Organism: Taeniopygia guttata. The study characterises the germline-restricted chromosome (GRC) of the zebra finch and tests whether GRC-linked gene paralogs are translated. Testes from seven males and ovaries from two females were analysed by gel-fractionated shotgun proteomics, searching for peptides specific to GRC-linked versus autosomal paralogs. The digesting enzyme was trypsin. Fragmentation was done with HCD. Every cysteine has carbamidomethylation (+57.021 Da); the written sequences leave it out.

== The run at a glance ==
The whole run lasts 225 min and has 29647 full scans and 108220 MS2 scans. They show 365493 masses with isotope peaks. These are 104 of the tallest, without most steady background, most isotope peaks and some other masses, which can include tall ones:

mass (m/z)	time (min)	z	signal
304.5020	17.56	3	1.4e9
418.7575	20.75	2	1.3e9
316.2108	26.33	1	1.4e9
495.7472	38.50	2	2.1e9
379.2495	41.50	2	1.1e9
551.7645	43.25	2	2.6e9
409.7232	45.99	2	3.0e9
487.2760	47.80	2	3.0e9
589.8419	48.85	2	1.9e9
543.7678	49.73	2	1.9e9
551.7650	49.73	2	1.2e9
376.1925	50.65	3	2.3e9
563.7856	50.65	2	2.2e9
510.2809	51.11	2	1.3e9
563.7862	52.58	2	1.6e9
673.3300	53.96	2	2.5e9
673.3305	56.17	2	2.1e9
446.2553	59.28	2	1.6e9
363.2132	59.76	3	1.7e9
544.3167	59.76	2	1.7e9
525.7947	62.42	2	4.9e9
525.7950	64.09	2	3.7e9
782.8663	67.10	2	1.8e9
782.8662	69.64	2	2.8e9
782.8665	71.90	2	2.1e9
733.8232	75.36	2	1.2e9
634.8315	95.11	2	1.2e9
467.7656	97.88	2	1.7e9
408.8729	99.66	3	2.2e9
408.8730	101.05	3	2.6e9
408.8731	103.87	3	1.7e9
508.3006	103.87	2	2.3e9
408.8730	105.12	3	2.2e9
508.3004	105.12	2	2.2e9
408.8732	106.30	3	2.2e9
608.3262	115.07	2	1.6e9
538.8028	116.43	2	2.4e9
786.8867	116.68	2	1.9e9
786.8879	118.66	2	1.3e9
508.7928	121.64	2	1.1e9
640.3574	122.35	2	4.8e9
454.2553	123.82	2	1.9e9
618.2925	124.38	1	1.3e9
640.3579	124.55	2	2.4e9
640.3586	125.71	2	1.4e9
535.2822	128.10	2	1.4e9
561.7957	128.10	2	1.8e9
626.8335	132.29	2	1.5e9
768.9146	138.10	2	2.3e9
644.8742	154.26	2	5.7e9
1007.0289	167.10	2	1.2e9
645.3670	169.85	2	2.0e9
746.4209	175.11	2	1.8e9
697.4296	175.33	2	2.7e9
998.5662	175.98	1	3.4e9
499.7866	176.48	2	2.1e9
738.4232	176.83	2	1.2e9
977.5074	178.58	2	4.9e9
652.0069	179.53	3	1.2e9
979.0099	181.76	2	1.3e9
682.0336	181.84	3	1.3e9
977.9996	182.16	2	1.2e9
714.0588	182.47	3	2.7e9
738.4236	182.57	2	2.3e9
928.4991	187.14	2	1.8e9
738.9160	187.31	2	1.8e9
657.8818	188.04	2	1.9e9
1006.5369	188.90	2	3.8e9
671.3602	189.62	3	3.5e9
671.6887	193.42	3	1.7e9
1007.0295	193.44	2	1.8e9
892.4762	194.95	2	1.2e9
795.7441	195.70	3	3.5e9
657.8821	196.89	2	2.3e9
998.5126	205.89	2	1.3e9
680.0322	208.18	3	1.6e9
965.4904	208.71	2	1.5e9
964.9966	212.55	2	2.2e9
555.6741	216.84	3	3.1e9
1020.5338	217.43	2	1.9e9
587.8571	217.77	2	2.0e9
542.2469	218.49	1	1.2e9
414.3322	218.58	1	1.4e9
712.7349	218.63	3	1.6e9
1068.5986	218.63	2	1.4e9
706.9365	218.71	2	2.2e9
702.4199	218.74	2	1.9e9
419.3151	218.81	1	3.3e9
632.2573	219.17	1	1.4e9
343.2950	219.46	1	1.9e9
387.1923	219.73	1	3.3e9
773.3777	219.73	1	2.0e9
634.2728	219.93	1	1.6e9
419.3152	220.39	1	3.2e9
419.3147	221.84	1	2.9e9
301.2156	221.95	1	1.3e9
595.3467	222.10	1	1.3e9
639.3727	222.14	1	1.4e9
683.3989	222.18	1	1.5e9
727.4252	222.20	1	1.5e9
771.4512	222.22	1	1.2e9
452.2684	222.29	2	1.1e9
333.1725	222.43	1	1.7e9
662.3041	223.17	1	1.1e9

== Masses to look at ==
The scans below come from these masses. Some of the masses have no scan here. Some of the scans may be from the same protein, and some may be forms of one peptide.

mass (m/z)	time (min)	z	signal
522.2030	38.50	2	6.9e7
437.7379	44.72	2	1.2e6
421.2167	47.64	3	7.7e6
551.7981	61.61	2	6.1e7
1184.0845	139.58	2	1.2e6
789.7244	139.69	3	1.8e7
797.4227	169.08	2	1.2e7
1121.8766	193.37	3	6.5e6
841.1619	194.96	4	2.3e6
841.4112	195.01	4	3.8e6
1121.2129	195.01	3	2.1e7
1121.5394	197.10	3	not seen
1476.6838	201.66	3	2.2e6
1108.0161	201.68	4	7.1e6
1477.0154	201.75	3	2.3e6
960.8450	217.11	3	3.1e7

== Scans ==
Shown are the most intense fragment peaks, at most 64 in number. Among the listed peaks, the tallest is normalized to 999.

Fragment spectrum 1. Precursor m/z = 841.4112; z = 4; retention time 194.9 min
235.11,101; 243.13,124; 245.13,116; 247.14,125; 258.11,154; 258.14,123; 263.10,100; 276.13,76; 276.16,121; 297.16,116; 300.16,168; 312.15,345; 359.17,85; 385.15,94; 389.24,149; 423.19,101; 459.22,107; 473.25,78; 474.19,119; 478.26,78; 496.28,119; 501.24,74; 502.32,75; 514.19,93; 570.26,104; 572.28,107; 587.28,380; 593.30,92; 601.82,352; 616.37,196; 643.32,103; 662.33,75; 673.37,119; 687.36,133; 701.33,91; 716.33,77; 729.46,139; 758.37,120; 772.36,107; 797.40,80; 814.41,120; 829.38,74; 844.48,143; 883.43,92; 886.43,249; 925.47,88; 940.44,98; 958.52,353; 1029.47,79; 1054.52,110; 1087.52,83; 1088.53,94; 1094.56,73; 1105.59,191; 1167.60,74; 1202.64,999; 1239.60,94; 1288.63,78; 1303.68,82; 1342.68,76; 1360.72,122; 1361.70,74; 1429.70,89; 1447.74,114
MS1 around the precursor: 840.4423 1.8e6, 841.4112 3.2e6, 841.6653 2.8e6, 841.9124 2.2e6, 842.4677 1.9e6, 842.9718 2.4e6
What each peak is: 389.24 [y3]; 502.32 [y4]; 616.37 [y5]; 729.46 [y6]; 844.48 [y7]; 958.52 [y8]; 1105.59 [y9]; 1202.64 [y10]; 601.82 [y10++]; 1303.68 [y11]; 1360.72 [y12]; 1447.74 [y13]; 300.16 [b3]; 496.28 [b5]; 758.37 [b7]; 886.43 [b8]; 1239.60 [b12]; 258.14 [y2-H2O]; 478.26 [b5-H2O]; 593.30 [b6-H2O]; 235.11 [internal DF-CO]; 243.13 [internal LE]; 245.13 [internal PF]; 258.11 [internal AEG]; 263.10 [internal DF]; 297.16 [internal PQA]; 312.15 [internal PVD]; 359.17 [internal PFN]; 459.22 [internal PVDF]; 501.24 [internal FQPQ]; 572.28 [internal PQAGFA]; 587.28 [internal PVDFQ]; 701.33 [internal PFNDIN]
Assignment: GLEPVDFQPQAGFAAEGAESGTPFNDINLLEK via the M+1 peak (0.98)

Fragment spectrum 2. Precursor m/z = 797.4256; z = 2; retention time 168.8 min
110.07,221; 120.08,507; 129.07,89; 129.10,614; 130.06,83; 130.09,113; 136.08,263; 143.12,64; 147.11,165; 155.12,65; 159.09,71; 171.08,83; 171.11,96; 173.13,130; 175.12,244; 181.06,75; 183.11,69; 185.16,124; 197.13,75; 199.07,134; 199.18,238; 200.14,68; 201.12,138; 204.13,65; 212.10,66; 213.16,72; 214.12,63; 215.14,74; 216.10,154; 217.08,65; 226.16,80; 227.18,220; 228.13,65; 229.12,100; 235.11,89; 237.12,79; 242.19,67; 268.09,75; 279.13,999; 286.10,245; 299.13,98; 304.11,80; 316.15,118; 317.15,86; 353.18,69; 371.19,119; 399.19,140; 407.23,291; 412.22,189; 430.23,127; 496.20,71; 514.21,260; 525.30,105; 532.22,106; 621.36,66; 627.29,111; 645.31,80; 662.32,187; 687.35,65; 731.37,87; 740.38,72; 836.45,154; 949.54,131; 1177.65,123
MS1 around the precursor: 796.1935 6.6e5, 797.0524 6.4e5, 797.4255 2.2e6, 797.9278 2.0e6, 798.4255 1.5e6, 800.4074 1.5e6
What each peak is: 279.13 [y2]; 407.23 [y3]; 621.36 [y5]; 836.45 [y7]; 949.54 [y8]; 1177.65 [y10]; 217.08 [b2]; 304.11 [b3]; 532.22 [b5]; 645.31 [b6]; 199.07 [b2-H2O]; 286.10 [b3-H2O]; 399.19 [b4-H2O]; 514.21 [b5-H2O]; 627.29 [b6-H2O]; 740.38 [b7-H2O]; 299.13 [internal SQT-H2O]; 316.15 [internal SID]; 317.15 [internal SQT]; 430.23 [internal LSQT]; 136.08 [imm. Y]
Assignment: ESSIDILSQTIKPY (0.99)

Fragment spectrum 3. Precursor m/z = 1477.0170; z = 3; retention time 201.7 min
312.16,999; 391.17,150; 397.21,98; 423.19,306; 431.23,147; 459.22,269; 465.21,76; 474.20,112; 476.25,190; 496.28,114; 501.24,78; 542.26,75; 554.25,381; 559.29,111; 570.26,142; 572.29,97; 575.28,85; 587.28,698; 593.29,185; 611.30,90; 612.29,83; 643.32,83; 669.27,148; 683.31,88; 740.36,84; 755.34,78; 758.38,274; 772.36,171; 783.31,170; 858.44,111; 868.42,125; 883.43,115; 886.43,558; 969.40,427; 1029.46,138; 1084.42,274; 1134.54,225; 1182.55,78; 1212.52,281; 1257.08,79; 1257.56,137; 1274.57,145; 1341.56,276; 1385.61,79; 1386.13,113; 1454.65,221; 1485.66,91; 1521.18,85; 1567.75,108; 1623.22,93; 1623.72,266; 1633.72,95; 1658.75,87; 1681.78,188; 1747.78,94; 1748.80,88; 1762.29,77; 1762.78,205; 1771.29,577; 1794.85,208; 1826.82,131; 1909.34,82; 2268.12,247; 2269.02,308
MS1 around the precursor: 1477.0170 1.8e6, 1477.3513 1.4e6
What each peak is: 554.25 [y4]; 669.27 [y5]; 783.31 [y6]; 969.40 [y7]; 1084.42 [y8]; 1212.52 [y9]; 1341.56 [y10]; 1454.65 [y11]; 1567.75 [y12]; 1681.78 [y13]; 1794.85 [y14]; 1134.54 [y18++]; 1257.08 [y21++]; 1385.61 [y24++]; 1485.66 [y26++]; 1521.18 [y27++]; 1623.22 [y29++]; 1658.75 [y30++]; 1771.29 [y32++]; 397.21 [b4]; 496.28 [b5]; 611.30 [b6]; 758.38 [b7]; 886.43 [b8]; 1762.29 [y32-H2O++]; 1762.78 [y32-NH3++]; 1826.82 [y33-NH3++]; 593.29 [b6-H2O]; 740.36 [b7-H2O]; 868.42 [b8-H2O]; 858.44 [a8]; 312.16 [internal PVD]; 459.22 [internal PVDF]; 474.20 [internal PFND]; 501.24 [internal FQPQ]; 572.29 [internal PQAGFA]; 587.28 [internal PVDFQ]; 1623.72 [y29++ M+1]
Assignment: GLEPVDFQPQAGFAAEGAESGTPFNDINLLEKDWNDYDEK via the M+2 peak (0.99)

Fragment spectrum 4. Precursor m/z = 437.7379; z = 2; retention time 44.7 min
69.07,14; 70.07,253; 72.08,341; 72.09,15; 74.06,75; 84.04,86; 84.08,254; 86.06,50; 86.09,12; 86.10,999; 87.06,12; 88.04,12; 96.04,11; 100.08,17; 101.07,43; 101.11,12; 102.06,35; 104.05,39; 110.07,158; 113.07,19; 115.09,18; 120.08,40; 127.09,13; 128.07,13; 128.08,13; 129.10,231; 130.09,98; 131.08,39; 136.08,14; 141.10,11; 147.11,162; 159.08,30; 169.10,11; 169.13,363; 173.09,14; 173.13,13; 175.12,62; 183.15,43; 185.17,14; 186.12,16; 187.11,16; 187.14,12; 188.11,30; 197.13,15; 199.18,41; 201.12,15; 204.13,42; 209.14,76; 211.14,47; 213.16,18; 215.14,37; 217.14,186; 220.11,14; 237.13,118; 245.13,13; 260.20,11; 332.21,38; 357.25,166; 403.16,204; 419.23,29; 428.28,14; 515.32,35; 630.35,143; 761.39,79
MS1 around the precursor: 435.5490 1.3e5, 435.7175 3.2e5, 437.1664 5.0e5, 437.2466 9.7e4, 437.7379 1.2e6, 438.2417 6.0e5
What each peak is: 147.11 [y1]; 260.20 [y2]; 357.25 [y3]; 428.28 [y4]; 515.32 [y5]; 630.35 [y6]; 761.39 [y7]; 245.13 [b2]; 129.10 [y1-H2O]; 130.09 [y1-NH3]; 217.14 [a2]; 131.08 [internal SA-CO]; 141.10 [internal AP-CO]; 159.08 [internal SA]; 169.10 [internal AP]; 183.15 [internal PL-CO]; 211.14 [internal PL]; 70.07 [imm. P]; 84.08 [imm. K-NH3]; 86.10 [imm. L/I]; 88.04 [imm. D]; 101.11 [imm. K]; 104.05 [imm. M]
Assignment: LMDSAPLK (0.99)

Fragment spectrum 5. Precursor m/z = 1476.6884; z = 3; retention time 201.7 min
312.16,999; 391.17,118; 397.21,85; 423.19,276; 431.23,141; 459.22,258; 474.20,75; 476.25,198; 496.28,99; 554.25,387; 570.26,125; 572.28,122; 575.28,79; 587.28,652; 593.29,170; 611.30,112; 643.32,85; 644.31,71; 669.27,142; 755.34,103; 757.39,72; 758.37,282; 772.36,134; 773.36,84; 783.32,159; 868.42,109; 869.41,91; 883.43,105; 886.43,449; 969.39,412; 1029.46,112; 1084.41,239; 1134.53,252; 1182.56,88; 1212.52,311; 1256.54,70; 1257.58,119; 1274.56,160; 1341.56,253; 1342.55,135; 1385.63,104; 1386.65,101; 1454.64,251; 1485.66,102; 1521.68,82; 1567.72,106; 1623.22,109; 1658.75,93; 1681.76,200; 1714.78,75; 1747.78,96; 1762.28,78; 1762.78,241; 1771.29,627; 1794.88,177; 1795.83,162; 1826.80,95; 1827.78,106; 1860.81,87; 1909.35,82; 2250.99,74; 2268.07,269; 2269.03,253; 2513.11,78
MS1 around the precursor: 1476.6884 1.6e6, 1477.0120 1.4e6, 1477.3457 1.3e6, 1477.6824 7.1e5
What each peak is: 554.25 [y4]; 669.27 [y5]; 783.32 [y6]; 969.39 [y7]; 1084.41 [y8]; 1212.52 [y9]; 1341.56 [y10]; 1454.64 [y11]; 1567.72 [y12]; 1681.76 [y13]; 1794.88 [y14]; 2268.07 [y18]; 1134.53 [y18++]; 2513.11 [y21]; 1385.63 [y24++]; 1485.66 [y26++]; 1623.22 [y29++]; 1658.75 [y30++]; 1771.29 [y32++]; 397.21 [b4]; 496.28 [b5]; 611.30 [b6]; 758.37 [b7]; 886.43 [b8]; 1182.56 [b11]; 1386.65 [b13]; 1714.78 [b17]; 2250.99 [y18-NH3]; 1762.28 [y32-H2O++]; 1762.78 [y32-NH3++]; 1826.80 [y33-NH3++]; 593.29 [b6-H2O]; 868.42 [b8-H2O]; 869.41 [b8-NH3]; 312.16 [internal PVD]; 459.22 [internal PVDF]; 474.20 [internal PFND]; 572.28 [internal PQAGFA]; 587.28 [internal PVDFQ]
Assignment: GLEPVDFQPQAGFAAEGAESGTPFNDINLLEKDWNDYDEK via the M+1 peak (0.99)

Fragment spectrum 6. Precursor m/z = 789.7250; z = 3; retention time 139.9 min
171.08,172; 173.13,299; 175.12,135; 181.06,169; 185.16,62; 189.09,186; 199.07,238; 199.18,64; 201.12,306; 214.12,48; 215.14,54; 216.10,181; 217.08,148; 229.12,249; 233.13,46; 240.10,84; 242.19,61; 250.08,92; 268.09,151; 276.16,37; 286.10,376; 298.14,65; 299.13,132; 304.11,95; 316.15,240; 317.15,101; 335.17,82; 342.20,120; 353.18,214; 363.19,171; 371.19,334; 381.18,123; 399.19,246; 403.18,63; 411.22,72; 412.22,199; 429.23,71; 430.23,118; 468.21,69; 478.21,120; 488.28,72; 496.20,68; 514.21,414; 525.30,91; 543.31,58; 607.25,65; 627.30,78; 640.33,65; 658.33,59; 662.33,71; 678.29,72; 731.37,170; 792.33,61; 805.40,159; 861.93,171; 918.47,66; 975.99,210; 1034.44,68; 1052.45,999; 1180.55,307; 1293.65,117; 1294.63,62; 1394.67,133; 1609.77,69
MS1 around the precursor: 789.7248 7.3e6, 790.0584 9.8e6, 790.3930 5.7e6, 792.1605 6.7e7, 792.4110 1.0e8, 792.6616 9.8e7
Compared with scan 2, the neutral mass is about 773.32 Da heavier. Shared peaks include that scan's b2 and b3. Shifted by that mass: that scan's y2 to 1052.45 (y9 here), y3 to 1180.55 (y10 here), y5 to 1394.67 (y12 here), y7 to 1609.77 (y14 here).
What each peak is: 276.16 [y2]; 363.19 [y3]; 478.21 [y4]; 607.25 [y5]; 678.29 [y6]; 792.33 [y7]; 1052.45 [y9]; 1180.55 [y10]; 1293.65 [y11]; 1394.67 [y12]; 1609.77 [y14]; 805.40 [y14++]; 861.93 [y15++]; 918.47 [y16++]; 975.99 [y17++]; 217.08 [b2]; 304.11 [b3]; 1034.44 [y9-H2O]; 199.07 [b2-H2O]; 286.10 [b3-H2O]; 399.19 [b4-H2O]; 514.21 [b5-H2O]; 627.30 [b6-H2O]; 189.09 [a2]; 173.13 [internal SI-CO]; 201.12 [internal SI]; 215.14 [internal TI]; 216.10 [internal SQ]; 229.12 [internal ID]; 242.19 [internal IK]; 298.14 [internal SID-H2O]; 299.13 [internal SQT-H2O]; 316.15 [internal SID]; 317.15 [internal SQT]; 342.20 [internal IDI]; 403.18 [internal SSID]; 429.23 [internal SIDI]; 430.23 [internal LSQT]
Assignment: ESSIDILSQTIKPYNAEDSEK (0.99)

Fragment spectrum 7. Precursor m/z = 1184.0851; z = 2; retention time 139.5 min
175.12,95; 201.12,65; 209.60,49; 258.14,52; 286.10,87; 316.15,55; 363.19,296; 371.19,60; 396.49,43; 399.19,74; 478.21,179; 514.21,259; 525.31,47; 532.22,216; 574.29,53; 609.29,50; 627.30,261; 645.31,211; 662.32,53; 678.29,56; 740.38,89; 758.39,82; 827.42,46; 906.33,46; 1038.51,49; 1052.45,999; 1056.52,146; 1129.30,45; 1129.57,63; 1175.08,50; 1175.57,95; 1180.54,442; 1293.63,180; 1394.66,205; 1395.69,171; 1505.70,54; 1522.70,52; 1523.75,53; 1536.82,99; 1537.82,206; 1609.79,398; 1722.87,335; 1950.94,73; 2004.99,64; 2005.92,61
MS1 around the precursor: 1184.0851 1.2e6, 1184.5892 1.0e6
The same neutral mass as scan 6, in a different charge state and at about the same time. Shared peaks include scan 6's y3, y4, y6, y9, y10, y11, y12 and y14.
What each peak is: 363.19 [y3]; 478.21 [y4]; 678.29 [y6]; 1052.45 [y9]; 1180.54 [y10]; 1293.63 [y11]; 1394.66 [y12]; 1609.79 [y14]; 1722.87 [y15]; 1950.94 [y17]; 532.22 [b5]; 645.31 [b6]; 758.39 [b7]; 2004.99 [b18]; 258.14 [y2-H2O]; 1505.70 [y13-NH3]; 286.10 [b3-H2O]; 399.19 [b4-H2O]; 514.21 [b5-H2O]; 627.30 [b6-H2O]; 740.38 [b7-H2O]; 827.42 [b8-H2O]; 1056.52 [b10-H2O]; 1175.08 [precursor-H2O++]; 1175.57 [precursor-NH3++]; 201.12 [internal SI]; 316.15 [internal SID]
Assignment: ESSIDILSQTIKPYNAEDSEK (0.99)

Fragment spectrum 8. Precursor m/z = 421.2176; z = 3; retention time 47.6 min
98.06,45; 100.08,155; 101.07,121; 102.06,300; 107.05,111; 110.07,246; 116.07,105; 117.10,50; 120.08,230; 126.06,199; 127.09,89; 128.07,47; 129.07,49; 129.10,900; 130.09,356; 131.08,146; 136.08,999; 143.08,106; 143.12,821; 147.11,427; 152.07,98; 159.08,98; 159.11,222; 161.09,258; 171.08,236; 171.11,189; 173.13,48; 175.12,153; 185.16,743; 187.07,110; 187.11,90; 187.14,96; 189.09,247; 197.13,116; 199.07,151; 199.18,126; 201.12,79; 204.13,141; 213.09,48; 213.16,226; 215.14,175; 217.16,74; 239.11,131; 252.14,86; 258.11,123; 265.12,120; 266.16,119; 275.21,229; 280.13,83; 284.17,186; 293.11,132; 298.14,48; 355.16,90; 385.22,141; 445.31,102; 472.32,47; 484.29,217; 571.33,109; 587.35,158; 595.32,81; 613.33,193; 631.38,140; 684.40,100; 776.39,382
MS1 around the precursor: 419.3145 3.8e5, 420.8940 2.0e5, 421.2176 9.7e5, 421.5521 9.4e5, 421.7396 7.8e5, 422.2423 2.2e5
What each peak is: 147.11 [y1]; 284.17 [y2]; 385.22 [y3]; 484.29 [y4]; 613.33 [y5]; 776.39 [y6]; 129.10 [y1-H2O]; 130.09 [y1-NH3]; 266.16 [y2-H2O]; 595.32 [y5-H2O]; 199.07 [b2-H2O]; 298.14 [b3-H2O]; 355.16 [b4-H2O]; 102.06 [a1]; 189.09 [a2]; 110.07 [imm. H]; 136.08 [imm. Y]
Assignment: ESVGIYEVTHK (0.99)

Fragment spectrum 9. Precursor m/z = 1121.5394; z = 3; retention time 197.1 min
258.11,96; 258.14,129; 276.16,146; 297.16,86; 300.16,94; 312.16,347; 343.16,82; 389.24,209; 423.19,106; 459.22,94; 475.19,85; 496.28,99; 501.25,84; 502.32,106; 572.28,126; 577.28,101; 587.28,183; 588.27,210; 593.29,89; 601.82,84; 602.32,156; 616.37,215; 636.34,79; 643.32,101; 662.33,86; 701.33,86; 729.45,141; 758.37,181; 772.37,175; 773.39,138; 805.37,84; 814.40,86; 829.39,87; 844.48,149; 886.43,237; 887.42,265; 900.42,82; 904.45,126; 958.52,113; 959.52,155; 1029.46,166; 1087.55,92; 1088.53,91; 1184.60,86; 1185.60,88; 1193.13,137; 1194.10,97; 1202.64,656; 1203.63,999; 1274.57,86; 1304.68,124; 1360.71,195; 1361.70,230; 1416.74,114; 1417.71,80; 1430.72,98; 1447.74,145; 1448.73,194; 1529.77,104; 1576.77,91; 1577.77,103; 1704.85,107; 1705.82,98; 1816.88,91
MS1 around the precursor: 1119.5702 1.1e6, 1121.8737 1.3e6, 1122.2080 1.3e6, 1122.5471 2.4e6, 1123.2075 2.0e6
What each peak is: 276.16 [y2]; 389.24 [y3]; 502.32 [y4]; 616.37 [y5]; 729.45 [y6]; 844.48 [y7]; 959.52 [y8]; 1203.63 [y10]; 602.32 [y10++]; 1304.68 [y11]; 1361.70 [y12]; 1448.73 [y13]; 1577.77 [y14]; 1705.82 [y16]; 300.16 [b3]; 496.28 [b5]; 758.37 [b7]; 886.43 [b8]; 258.14 [y2-H2O]; 1185.60 [y10-H2O]; 1430.72 [y13-H2O]; 1816.88 [y17-H2O]; 593.29 [b6-H2O]; 258.11 [internal AEG]; 297.16 [internal PQA]; 312.16 [internal PVD]; 343.16 [internal DIN]; 501.25 [internal FQPQ]; 572.28 [internal PQAGFA]; 587.28 [internal PVDFQ]; 588.27 [internal PFN[Deamidated]DI]
Assignment: GLEPVDFQPQAGFAAEGAESGTPFN[Deamidated]DINLLEK (0.90)

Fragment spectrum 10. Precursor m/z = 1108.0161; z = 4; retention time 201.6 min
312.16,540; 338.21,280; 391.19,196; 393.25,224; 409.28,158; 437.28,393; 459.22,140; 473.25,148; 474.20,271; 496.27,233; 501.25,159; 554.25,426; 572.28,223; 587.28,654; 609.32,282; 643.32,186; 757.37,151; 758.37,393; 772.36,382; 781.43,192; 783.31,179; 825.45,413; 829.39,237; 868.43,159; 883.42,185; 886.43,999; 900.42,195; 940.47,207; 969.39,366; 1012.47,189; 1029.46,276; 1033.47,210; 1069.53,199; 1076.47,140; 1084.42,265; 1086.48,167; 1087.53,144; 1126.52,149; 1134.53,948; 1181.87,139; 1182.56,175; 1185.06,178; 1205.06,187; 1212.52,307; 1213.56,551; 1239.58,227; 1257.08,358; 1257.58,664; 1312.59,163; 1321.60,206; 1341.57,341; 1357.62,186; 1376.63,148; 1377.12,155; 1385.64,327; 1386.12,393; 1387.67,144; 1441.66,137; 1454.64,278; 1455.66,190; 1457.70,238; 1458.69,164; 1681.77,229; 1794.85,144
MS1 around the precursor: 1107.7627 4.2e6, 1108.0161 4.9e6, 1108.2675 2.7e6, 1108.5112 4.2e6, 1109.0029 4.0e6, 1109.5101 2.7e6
What each peak is: 391.19 [y3]; 554.25 [y4]; 783.31 [y6]; 969.39 [y7]; 1084.42 [y8]; 1212.52 [y9]; 1341.57 [y10]; 1454.64 [y11]; 1681.77 [y13]; 1794.85 [y14]; 1012.47 [y16++]; 1134.53 [y18++]; 1185.06 [y19++]; 1213.56 [y20++]; 1257.08 [y21++]; 1321.60 [y22++]; 1385.64 [y24++]; 1376.63 [y37+++]; 496.27 [b5]; 758.37 [b7]; 886.43 [b8]; 1239.58 [b12]; 1457.70 [b14]; 1205.06 [y20-NH3++]; 1312.59 [y22-H2O++]; 1377.12 [y24-NH3++]; 868.43 [b8-H2O]; 312.16 [internal PVD]; 459.22 [internal PVDF]; 474.20 [internal PFND]; 501.25 [internal FQPQ]; 572.28 [internal PQAGFA]; 587.28 [internal PVDFQ]; 1257.58 [y21++ M+1]
Assignment: GLEPVDFQPQAGFAAEGAESGTPFNDINLLEKDWNDYDEK via the M+2 peak (0.95)

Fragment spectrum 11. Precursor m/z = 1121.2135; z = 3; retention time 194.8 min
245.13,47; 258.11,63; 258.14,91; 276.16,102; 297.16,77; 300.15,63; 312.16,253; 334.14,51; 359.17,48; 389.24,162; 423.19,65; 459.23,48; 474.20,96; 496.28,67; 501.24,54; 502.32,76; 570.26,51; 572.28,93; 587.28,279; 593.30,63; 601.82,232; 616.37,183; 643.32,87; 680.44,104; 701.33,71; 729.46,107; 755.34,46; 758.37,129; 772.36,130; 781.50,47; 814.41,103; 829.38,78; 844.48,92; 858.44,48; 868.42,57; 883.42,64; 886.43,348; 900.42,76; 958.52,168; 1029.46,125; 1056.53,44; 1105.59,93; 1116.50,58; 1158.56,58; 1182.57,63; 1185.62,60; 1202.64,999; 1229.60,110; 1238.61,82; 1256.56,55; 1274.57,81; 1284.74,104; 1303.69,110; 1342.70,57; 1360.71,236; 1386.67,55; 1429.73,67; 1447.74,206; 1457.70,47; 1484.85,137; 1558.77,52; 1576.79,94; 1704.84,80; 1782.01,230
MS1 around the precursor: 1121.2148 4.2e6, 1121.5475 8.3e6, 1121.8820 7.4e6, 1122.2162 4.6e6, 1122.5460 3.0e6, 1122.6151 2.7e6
Against scan 9, this peptide measures about 0.98 Da lighter. Shared peaks include scan 9's b3, b5, b7, b8, y3, y4, y5 and y7. Shifted by that mass, divided by the ion's charge: that scan's y8 to 958.52, y10 to 1202.64, y10++ to 601.82, y11 to 1303.69, y12 to 1360.71.
What each peak is: 389.24 [y3]; 502.32 [y4]; 616.37 [y5]; 844.48 [y7]; 958.52 [y8]; 1105.59 [y9]; 1202.64 [y10]; 601.82 [y10++]; 1303.69 [y11]; 1360.71 [y12]; 1447.74 [y13]; 1576.79 [y14]; 1704.84 [y16]; 1238.61 [y24++]; 300.15 [b3]; 496.28 [b5]; 758.37 [b7]; 886.43 [b8]; 1182.57 [b11]; 1386.67 [b13]; 1457.70 [b14]; 258.14 [y2-H2O]; 1185.62 [y10-NH3]; 1342.70 [y12-H2O]; 1429.73 [y13-H2O]; 1558.77 [y14-H2O]; 1229.60 [y24-H2O++]; 593.30 [b6-H2O]; 868.42 [b8-H2O]; 858.44 [a8]; 245.13 [internal PF]; 258.11 [internal AEG]; 297.16 [internal PQA]; 312.16 [internal PVD]; 359.17 [internal PFN]; 459.23 [internal PVDF]; 474.20 [internal PFND]; 501.24 [internal FQPQ]; 572.28 [internal PQAGFA]; 587.28 [internal PVDFQ]; 701.33 [internal PFNDIN]
Assignment: GLEPVDFQPQAGFAAEGAESGTPFNDINLLEK (0.99)
Likely also present: M[Oxidation]SVQPTVSLGGFEITPPVVLR (2+), giving 334.14 [b3]; 680.44 [y6]; 781.50 [y7]; 1284.74 [y12]; 1484.85 [y14]; 1782.01 [y17]

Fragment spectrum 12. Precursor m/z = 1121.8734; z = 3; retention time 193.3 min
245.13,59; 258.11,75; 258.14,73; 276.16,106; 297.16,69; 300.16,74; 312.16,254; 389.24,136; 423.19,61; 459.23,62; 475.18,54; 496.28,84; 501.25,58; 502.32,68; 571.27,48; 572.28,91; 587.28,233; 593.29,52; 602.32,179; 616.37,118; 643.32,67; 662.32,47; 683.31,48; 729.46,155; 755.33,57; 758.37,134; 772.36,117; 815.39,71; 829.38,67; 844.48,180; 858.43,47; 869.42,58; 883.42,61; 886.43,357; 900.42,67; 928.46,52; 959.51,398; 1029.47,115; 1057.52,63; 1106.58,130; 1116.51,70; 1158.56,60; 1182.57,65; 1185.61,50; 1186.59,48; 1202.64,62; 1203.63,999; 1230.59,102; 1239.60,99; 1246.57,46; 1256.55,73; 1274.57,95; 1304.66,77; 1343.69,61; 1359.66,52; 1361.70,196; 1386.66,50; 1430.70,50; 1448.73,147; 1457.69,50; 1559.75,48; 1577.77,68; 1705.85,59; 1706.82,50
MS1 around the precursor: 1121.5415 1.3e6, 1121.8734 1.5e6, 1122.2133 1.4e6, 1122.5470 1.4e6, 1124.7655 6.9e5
What each peak is: 276.16 [y2]; 389.24 [y3]; 502.32 [y4]; 616.37 [y5]; 729.46 [y6]; 844.48 [y7]; 959.51 [y8]; 1106.58 [y9]; 1203.63 [y10]; 602.32 [y10++]; 1304.66 [y11]; 1361.70 [y12]; 1448.73 [y13]; 1577.77 [y14]; 1705.85 [y16]; 300.16 [b3]; 496.28 [b5]; 758.37 [b7]; 886.43 [b8]; 1182.57 [b11]; 1239.60 [b12]; 1386.66 [b13]; 1457.69 [b14]; 258.14 [y2-H2O]; 1185.61 [y10-H2O]; 1186.59 [y10-NH3]; 1343.69 [y12-H2O]; 1430.70 [y13-H2O]; 1559.75 [y14-H2O]; 1230.59 [y24-NH3++]; 593.29 [b6-H2O]; 245.13 [internal PF]; 258.11 [internal AEG]; 297.16 [internal PQA]; 312.16 [internal PVD]; 459.23 [internal PVDF]; 501.25 [internal FQPQ]; 572.28 [internal PQAGFA]; 587.28 [internal PVDFQ]
Assignment: GLEPVDFQPQAGFAAEGAESGTPFN[Deamidated]DINLLEK via the M+1 peak (0.90)

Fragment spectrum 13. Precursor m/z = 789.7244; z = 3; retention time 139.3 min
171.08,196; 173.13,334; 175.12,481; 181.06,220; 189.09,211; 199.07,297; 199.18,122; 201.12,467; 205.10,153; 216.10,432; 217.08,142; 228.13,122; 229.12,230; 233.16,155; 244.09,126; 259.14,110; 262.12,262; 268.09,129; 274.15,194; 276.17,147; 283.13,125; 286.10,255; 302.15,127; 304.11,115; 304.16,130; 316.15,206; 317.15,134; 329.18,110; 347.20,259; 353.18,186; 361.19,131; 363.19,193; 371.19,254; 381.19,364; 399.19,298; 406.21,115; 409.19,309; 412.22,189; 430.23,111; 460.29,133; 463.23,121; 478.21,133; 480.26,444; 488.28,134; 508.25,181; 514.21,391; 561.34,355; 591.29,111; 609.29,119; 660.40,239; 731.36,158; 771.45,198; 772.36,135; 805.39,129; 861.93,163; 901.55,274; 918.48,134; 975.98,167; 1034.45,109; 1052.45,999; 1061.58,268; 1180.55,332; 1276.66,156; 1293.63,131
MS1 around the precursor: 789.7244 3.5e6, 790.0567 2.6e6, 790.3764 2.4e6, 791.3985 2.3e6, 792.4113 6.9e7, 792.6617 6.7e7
The same precursor as scan 6. Recurring here: that scan's y4, y9, y10, y11, y14++, y15++, y16++ and y17++.
What each peak is: 363.19 [y3]; 478.21 [y4]; 1052.45 [y9]; 1180.55 [y10]; 1293.63 [y11]; 805.39 [y14++]; 861.93 [y15++]; 918.48 [y16++]; 975.98 [y17++]; 217.08 [b2]; 304.11 [b3]; 1034.45 [y9-H2O]; 199.07 [b2-H2O]; 286.10 [b3-H2O]; 399.19 [b4-H2O]; 514.21 [b5-H2O]; 189.09 [a2]; 316.15 [internal SID]; 317.15 [internal SQT]; 329.18 [internal LSQ]; 430.23 [internal LSQT]
Assignment: ESSIDILSQTIKPYNAEDSEK (0.99)

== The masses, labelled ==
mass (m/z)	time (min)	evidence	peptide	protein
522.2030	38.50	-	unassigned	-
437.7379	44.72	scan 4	LMDSAPLK	CZIB
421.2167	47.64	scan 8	ESVGIYEVTHK	CZIB
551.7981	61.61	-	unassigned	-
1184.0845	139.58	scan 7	ESSIDILSQTIKPYNAEDSEK	CZIB
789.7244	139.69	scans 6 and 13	ESSIDILSQTIKPYNAEDSEK	CZIB
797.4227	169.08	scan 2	ESSIDILSQTIKPY	CZIB
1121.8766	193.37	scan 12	GLEPVDFQPQAGFAAEGAESGTPFN[Deamidated]DINLLEK via the M+1 peak	CZIB
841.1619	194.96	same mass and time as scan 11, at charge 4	GLEPVDFQPQAGFAAEGAESGTPFNDINLLEK	CZIB
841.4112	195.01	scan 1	GLEPVDFQPQAGFAAEGAESGTPFNDINLLEK via the M+1 peak	CZIB
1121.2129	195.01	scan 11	GLEPVDFQPQAGFAAEGAESGTPFNDINLLEK	CZIB
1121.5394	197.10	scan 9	GLEPVDFQPQAGFAAEGAESGTPFN[Deamidated]DINLLEK	CZIB
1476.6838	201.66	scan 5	GLEPVDFQPQAGFAAEGAESGTPFNDINLLEKDWNDYDEK via the M+1 peak	CZIB
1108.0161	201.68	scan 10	GLEPVDFQPQAGFAAEGAESGTPFNDINLLEKDWNDYDEK via the M+2 peak	CZIB
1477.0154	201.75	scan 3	GLEPVDFQPQAGFAAEGAESGTPFNDINLLEKDWNDYDEK via the M+2 peak	CZIB
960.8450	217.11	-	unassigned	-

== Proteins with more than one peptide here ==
- Scans 1, 2, 3, 4, 5, 6, 7, 8, 9, 10, 11, 12 and 13: 6 peptides of CXXC motif containing zinc binding protein (CZIB, B5G1B4). These scans cover residues 48-55, 73-93, 104-143 and 146-156 of its 160 residues.